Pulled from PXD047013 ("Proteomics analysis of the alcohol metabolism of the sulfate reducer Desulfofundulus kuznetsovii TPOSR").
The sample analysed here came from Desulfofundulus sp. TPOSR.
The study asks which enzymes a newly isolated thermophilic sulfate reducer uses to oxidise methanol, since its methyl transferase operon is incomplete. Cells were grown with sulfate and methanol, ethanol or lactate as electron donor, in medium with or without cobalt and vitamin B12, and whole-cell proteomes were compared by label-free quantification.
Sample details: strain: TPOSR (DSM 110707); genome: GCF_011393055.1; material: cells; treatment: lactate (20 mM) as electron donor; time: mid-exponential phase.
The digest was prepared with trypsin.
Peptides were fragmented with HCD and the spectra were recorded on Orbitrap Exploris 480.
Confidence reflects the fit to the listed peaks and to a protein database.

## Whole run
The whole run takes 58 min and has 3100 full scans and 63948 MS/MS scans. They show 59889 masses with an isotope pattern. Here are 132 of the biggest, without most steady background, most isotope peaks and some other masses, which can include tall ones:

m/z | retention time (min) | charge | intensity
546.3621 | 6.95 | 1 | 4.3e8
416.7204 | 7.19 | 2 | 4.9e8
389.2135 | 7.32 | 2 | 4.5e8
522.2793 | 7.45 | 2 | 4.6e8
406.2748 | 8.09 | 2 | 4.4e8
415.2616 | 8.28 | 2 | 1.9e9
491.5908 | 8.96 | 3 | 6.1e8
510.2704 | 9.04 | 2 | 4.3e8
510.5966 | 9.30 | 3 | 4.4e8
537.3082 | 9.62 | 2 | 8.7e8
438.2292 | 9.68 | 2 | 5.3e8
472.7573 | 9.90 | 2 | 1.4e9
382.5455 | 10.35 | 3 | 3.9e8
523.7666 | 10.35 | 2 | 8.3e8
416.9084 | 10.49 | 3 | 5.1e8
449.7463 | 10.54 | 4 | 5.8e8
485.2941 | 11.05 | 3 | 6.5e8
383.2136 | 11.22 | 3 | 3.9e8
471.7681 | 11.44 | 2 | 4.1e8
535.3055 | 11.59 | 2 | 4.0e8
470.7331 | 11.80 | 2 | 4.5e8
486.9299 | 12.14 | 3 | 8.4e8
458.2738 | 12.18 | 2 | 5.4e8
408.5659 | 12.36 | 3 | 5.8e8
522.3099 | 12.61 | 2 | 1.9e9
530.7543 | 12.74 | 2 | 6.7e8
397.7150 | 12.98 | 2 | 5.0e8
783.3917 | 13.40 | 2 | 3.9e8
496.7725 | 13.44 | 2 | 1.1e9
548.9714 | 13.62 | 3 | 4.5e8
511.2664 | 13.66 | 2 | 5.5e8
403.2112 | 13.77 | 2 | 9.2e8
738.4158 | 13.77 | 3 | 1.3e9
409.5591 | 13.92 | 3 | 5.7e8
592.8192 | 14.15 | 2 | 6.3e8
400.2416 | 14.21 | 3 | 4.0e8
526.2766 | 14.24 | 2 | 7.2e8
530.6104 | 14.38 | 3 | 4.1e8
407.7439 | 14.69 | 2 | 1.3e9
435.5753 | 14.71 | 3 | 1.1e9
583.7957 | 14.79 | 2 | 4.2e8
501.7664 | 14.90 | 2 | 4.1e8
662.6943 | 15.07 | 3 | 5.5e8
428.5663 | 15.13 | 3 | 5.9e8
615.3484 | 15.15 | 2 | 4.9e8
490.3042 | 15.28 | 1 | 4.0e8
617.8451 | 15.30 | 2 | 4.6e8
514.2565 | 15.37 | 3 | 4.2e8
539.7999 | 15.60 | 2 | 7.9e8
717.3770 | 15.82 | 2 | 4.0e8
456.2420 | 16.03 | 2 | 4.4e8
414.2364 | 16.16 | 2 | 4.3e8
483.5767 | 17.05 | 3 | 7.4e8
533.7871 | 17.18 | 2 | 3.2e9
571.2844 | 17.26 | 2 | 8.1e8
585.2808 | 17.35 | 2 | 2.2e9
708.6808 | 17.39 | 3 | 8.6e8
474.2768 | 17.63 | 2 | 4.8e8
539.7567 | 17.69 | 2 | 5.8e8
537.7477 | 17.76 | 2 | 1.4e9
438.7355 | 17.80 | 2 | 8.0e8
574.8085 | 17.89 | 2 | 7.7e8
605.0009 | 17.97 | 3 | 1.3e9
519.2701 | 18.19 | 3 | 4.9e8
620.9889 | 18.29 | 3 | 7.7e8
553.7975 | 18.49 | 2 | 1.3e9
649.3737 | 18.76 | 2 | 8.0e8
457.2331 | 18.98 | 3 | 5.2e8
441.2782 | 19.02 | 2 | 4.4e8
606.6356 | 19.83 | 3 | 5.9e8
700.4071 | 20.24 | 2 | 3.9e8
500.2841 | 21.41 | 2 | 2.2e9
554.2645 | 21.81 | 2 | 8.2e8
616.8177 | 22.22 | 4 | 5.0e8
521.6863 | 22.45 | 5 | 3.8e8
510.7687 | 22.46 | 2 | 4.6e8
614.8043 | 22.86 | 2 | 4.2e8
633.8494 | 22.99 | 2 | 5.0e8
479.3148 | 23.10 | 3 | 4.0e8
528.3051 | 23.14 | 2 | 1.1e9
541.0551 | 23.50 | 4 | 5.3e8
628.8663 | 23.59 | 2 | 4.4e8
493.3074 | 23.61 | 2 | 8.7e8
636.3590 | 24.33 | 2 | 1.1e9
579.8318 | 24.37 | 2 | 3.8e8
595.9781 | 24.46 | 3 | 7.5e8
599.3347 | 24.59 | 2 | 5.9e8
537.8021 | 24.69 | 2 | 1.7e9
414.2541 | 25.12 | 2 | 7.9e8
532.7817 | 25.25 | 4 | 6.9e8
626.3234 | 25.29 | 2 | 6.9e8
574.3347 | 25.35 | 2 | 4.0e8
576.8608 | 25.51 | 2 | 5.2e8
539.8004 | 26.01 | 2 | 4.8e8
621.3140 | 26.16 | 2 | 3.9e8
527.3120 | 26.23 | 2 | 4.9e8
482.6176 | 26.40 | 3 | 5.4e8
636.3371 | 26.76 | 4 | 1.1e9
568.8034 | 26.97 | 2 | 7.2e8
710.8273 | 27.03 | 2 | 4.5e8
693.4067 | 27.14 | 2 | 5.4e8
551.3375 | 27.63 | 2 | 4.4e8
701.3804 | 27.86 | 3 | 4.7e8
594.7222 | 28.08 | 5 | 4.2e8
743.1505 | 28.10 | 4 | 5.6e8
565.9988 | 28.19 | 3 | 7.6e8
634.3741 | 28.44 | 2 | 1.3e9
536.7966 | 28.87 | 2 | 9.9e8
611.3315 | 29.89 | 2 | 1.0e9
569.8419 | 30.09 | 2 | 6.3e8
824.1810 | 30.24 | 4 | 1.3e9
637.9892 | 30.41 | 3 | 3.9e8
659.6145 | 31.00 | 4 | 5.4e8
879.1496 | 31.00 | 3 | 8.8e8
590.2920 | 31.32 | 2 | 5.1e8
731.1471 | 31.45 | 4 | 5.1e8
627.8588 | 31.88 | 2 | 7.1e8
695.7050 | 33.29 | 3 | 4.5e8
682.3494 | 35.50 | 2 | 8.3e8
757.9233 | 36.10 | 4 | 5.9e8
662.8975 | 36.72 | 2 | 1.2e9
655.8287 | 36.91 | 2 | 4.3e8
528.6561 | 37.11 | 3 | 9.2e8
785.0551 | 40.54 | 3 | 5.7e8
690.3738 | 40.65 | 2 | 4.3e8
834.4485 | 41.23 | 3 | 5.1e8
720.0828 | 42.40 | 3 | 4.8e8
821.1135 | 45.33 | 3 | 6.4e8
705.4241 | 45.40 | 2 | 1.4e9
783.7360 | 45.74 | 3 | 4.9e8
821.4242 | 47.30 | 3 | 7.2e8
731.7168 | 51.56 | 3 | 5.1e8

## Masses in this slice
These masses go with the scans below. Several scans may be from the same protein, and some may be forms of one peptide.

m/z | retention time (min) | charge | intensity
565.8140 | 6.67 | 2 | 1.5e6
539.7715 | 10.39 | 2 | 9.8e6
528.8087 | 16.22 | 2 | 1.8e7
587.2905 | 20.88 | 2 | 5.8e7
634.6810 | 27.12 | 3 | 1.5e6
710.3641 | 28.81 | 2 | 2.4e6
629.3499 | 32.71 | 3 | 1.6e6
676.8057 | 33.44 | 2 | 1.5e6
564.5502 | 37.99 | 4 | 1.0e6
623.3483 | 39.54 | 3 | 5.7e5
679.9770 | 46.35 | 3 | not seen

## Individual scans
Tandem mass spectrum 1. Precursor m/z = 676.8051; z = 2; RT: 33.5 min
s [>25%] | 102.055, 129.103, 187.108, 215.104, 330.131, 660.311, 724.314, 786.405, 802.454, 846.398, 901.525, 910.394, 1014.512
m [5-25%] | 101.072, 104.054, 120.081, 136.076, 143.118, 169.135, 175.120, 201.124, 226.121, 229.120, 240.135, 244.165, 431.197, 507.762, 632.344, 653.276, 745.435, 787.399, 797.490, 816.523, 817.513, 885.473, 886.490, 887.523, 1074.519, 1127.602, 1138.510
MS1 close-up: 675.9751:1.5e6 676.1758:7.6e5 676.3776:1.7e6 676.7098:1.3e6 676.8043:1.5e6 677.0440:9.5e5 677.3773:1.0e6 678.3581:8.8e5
Match: DVDIWAEM[Oxidation]MAR [55%]; else DVDIWAEMM[Oxidation]AR [40%]
Too few site-determining ions to place the modification firmly.
Peaks accounted for (first sequence): 102.06 [immonium E], 104.05 [immonium M], 175.12 [y1+], 187.11 [a2+], 215.10 [b2+], 330.13 [b3+], 653.28 [y5+], 660.31 [y6-CH4SO+], 724.31 [y6+], 846.40 [y7-CH4SO+], 910.39 [y7+], 1138.51 [y9+]

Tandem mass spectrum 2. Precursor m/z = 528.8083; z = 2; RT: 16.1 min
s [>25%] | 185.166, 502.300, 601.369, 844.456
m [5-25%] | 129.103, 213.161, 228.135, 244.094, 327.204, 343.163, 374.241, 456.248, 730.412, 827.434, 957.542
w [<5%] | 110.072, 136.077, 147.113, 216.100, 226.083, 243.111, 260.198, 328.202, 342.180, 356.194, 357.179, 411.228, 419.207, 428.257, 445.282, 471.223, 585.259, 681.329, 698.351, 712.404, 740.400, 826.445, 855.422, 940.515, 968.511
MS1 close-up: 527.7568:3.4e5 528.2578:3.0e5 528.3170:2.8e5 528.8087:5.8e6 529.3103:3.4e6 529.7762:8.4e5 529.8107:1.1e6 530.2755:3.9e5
Match: VINEVGANIK [99%]
Peaks accounted for: 129.10 [y1-H2O+], 147.11 [y1+], 185.17 [a2+], 213.16 [b2+], 216.10 [internal NE-CO], 226.08 [internal NE-H2O], 228.14 [internal IN], 243.11 [internal GAN], 244.09 [internal NE], 260.20 [y2+], 327.20 [b3+], 342.18 [internal VGAN], 343.16 [internal NEV], 356.19 [internal GANI], 357.18 [internal INE], 374.24 [y3+], 428.26 [y4-NH3+], 445.28 [y4+], 456.25 [b4+], 502.30 [y5+], 601.37 [y6+], 712.40 [y7-H2O+], 730.41 [y7+], 826.45 [y8-H2O+], 827.43 [y8-NH3+], 844.46 [y8+], 940.52 [y9-NH3+], 957.54 [y9+]

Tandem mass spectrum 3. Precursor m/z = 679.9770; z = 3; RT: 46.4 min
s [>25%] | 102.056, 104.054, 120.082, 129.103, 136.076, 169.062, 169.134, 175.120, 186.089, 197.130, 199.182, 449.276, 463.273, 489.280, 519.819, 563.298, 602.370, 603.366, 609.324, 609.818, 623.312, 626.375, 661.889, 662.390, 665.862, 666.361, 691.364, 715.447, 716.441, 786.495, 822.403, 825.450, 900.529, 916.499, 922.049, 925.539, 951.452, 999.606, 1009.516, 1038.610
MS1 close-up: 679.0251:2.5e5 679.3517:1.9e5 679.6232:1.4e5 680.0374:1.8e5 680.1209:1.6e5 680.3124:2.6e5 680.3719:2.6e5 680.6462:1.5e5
Match: GQFDFESLYEMQGSMLR [90%]
Peaks accounted for: 102.06 [immonium E], 104.05 [immonium M], 120.08 [immonium F], 136.08 [immonium Y], 169.06 [b2-NH3+], 175.12 [y1+], 186.09 [b2+], 563.30 [y5+], 691.36 [y6+], 822.40 [y7+], 951.45 [y8+]

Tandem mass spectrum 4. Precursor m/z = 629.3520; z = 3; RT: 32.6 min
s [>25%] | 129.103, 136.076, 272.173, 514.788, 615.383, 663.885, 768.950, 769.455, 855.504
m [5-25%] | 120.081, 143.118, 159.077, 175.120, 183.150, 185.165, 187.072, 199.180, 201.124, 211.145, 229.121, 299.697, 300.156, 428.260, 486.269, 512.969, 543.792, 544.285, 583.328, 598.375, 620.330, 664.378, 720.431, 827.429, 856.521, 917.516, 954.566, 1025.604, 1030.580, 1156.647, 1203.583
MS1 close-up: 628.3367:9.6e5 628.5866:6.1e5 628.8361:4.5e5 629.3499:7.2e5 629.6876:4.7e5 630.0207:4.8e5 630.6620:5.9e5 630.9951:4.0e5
Match: DAYPLGLMAVPEKQVVR [90%]
Peaks accounted for: 136.08 [immonium Y], 159.08 [a2+], 175.12 [y1+], 183.15 [internal PL-CO], 187.07 [b2+], 211.15 [internal PL], 428.26 [y7++], 512.97 [y14+++], 583.33 [internal PLGLMA], 663.89 [y12++], 720.43 [y13++], 768.95 [y14++], 769.46 [y14++ M+1], 855.50 [y7+], 954.57 [y8+], 1025.60 [y9+], 1156.65 [y10+]

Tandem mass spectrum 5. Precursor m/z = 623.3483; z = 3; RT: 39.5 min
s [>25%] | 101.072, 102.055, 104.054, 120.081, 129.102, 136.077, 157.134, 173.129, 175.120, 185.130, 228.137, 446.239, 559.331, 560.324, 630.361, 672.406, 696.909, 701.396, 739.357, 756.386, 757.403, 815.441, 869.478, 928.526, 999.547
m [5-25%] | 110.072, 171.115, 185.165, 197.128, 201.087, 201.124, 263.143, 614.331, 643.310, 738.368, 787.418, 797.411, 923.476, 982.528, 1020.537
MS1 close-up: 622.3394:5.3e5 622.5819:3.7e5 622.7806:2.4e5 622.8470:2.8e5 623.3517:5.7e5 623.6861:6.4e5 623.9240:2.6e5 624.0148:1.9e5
Match: IADQTNLLALNAAIEAAR [99%]
Peaks accounted for: 101.07 [immonium Q], 102.06 [immonium E], 157.13 [a2+], 175.12 [y1+], 185.13 [b2+], 201.09 [internal EA], 228.14 [internal NL], 446.24 [y4+], 630.36 [y6+], 643.31 [b6+], 701.40 [y7+], 756.39 [b7+], 815.44 [y8+], 869.48 [b8+], 928.53 [y9+], 982.53 [y10-NH3+]

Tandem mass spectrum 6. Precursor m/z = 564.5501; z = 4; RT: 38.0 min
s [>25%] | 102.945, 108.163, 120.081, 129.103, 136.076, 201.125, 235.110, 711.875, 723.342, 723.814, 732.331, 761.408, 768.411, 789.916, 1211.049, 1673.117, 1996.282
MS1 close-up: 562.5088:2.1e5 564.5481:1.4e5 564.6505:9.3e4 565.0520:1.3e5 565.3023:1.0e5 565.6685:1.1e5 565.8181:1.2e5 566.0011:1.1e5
Match: LSLDYQIVDAYKEASRDLR [60%]
Peaks accounted for: 136.08 [immonium Y], 201.13 [b2+], 711.88 [y12++], 768.41 [y13++]

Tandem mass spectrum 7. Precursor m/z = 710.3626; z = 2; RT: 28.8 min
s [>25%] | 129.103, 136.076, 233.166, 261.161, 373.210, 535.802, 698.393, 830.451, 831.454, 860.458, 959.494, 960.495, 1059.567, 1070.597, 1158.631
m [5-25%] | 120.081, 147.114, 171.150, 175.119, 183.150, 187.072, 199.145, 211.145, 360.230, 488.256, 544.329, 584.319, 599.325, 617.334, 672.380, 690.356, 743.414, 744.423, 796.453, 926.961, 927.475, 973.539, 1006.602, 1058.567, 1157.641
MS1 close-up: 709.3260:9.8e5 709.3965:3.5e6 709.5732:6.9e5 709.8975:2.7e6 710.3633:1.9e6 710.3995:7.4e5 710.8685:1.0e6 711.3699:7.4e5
Match: DAYPLGLM[Oxidation]AVPEK [90%]
Peaks accounted for: 129.10 [y1-H2O+], 136.08 [immonium Y], 147.11 [y1+], 187.07 [b2+], 373.21 [y3+], 535.80 [y10++], 599.33 [internal PLGLM[Oxidation]A], 617.33 [y11++], 690.36 [y6+], 860.46 [y8+], 973.54 [y9+], 1006.60 [y10-CH4SO+], 1070.60 [y10+]

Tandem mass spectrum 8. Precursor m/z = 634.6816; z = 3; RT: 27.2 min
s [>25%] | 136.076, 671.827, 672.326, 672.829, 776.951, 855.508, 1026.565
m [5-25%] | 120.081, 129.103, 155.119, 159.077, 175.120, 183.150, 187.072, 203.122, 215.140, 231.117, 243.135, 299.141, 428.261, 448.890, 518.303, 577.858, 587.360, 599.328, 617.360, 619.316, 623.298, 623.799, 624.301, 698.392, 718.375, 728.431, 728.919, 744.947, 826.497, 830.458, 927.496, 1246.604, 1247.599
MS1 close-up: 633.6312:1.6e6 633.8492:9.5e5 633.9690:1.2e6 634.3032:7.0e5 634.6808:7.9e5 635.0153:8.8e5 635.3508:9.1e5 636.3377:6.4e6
Relative to scan 4, this peptide measures about 15.99 Da heavier. Shared peaks include that scan's b2+, y1+, y7+ and y7++. Shifted by that mass, divided by the ion's charge: scan 4's y13++ to 728.43, y14++ to 776.95, y14+++ to 518.30.
Match: DAYPLGLM[Oxidation]AVPEKQVVR [90%]
Peaks accounted for: 136.08 [immonium Y], 159.08 [a2+], 175.12 [y1+], 187.07 [b2+], 428.26 [y7++], 518.30 [y14+++], 599.33 [internal PLGLM[Oxidation]A], 728.43 [y13++], 744.95 [y14-CH4SO++], 776.95 [y14++], 855.51 [y7+]

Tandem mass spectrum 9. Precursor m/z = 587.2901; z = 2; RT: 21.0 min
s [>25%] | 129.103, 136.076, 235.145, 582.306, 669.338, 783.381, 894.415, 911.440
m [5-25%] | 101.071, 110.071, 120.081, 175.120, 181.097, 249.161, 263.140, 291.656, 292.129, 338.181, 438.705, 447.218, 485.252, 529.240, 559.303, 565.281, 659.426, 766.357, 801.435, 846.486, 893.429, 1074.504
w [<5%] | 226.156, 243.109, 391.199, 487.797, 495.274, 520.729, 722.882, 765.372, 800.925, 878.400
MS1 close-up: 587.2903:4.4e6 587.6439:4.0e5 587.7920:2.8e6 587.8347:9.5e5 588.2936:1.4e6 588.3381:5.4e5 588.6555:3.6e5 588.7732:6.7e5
Match: VYQNSPFYR [99%]
Peaks accounted for: 101.07 [immonium Q], 120.08 [immonium F], 136.08 [immonium Y], 175.12 [y1+], 235.15 [a2+], 243.11 [internal QN], 263.14 [b2+], 291.66 [y4++], 292.13 [internal YQ], 338.18 [y2+], 391.20 [b3+], 447.22 [y7-H2O++], 485.25 [y3+], 529.24 [y8-NH3++], 565.28 [y4-NH3+], 582.31 [y4+], 669.34 [y5+], 765.37 [y6-H2O+], 766.36 [y6-NH3+], 783.38 [y6+], 893.43 [y7-H2O+], 894.42 [y7-NH3+], 911.44 [y7+], 1074.50 [y8+]

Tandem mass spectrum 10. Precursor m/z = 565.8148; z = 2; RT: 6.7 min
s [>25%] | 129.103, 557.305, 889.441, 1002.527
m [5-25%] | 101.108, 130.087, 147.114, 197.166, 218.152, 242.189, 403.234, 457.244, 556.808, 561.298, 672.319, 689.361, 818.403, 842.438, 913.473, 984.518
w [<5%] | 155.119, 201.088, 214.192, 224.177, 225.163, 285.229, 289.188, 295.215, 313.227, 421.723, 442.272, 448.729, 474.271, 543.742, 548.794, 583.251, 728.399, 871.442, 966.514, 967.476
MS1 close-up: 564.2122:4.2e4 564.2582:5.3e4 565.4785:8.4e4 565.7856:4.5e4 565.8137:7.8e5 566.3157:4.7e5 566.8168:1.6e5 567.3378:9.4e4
Match: KLAEQSANAAK [99%]
Peaks accounted for: 101.11 [a1+], 129.10 [y1-H2O+], 130.09 [y1-NH3+], 147.11 [y1+], 201.09 [internal AE], 214.19 [a2+], 218.15 [y2+], 224.18 [b2-H2O+], 225.16 [b2-NH3+], 242.19 [b2+], 285.23 [a3+], 289.19 [y3+], 295.22 [b3-H2O+], 313.23 [b3+], 403.23 [y4+], 421.72 [b8++], 442.27 [b4+], 448.73 [b9-NH3++], 457.24 [b9++], 474.27 [y5+], 556.81 [p-H2O++], 557.31 [p-NH3++], 561.30 [y6+], 689.36 [y7+], 728.40 [b7+], 818.40 [y8+], 842.44 [b8+], 871.44 [y9-H2O+], 889.44 [y9+], 913.47 [b9+], 966.51 [b10-H2O+], 967.48 [b10-NH3+], 984.52 [b10+], 1002.53 [y10+]

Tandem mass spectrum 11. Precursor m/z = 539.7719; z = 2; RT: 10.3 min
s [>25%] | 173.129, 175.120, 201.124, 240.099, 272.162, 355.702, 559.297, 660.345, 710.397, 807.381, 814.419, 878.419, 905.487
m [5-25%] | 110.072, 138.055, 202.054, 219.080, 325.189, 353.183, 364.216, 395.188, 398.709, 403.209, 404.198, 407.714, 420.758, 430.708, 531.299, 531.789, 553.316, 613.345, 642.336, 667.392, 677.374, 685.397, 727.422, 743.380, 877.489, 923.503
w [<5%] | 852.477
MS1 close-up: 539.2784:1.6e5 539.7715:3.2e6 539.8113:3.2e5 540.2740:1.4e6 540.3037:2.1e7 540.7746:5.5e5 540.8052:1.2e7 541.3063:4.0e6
Match: SLAM[Oxidation]TGVNNR [99%]
Peaks accounted for: 173.13 [a2+], 175.12 [y1+], 201.12 [b2+], 219.08 [internal AM[Oxidation]], 272.16 [b3+], 395.19 [y7-H2O++], 403.21 [y3+], 404.20 [y7++], 430.71 [y8-H2O++], 559.30 [y5+], 642.34 [y6-H2O+], 660.35 [y6+], 743.38 [y7-CH4SO+], 807.38 [y7+], 814.42 [y8-CH4SO+], 878.42 [y8+]

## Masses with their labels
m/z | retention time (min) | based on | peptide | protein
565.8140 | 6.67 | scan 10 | KLAEQSANAAK | Methyl-accepting chemotaxis protein (A0A1M6GK84)
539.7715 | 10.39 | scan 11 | SLAM[Oxidation]TGVNNR | Phenylacetate-coenzyme A ligase (A0A1M6APC6)
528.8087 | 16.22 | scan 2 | VINEVGANIK | Methyl-accepting chemotaxis protein (A0A1M6GK84)
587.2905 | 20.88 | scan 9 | VYQNSPFYR | Phenylacetate-coenzyme A ligase (A0A1M6APC6)
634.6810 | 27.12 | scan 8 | DAYPLGLM[Oxidation]AVPEKQVVR | Phenylacetate-coenzyme A ligase (A0A1M6APC6)
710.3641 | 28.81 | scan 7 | DAYPLGLM[Oxidation]AVPEK | Phenylacetate-coenzyme A ligase (A0A1M6APC6)
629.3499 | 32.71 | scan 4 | DAYPLGLMAVPEKQVVR | Phenylacetate-coenzyme A ligase (A0A1M6APC6)
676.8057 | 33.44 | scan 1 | DVDIWAEM[Oxidation]MAR (site uncertain) | Phenylacetate-coenzyme A ligase (A0A1M6APC6)
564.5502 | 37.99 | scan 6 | LSLDYQIVDAYKEASRDLR (uncertain) | Methyl-accepting chemotaxis protein (A0A1M6GK84), if the peptide is right
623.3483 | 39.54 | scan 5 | IADQTNLLALNAAIEAAR | Methyl-accepting chemotaxis protein (A0A1M6GK84)
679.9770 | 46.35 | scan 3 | GQFDFESLYEMQGSMLR | Phenylacetate-coenzyme A ligase (A0A1M6APC6)

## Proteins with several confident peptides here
- Scans 1, 3, 4, 7, 8, 9 and 11: 6 peptides of Phenylacetate-coenzyme A ligase (SAMN02745219_00225, A0A1M6APC6, Desulfofundulus thermosubterraneus). These scans cover residues 11-27, 33-41, 73-89 and 109-129 of its 428 residues.
- Scans 2, 5 and 10: 3 peptides of Methyl-accepting chemotaxis protein (SAMN02745219_01764, A0A1M6GK84, Desulfofundulus thermosubterraneus). These scans cover residues 366-383, 400-410 and 443-452 of its 519 residues. Scan 6 may belong here too.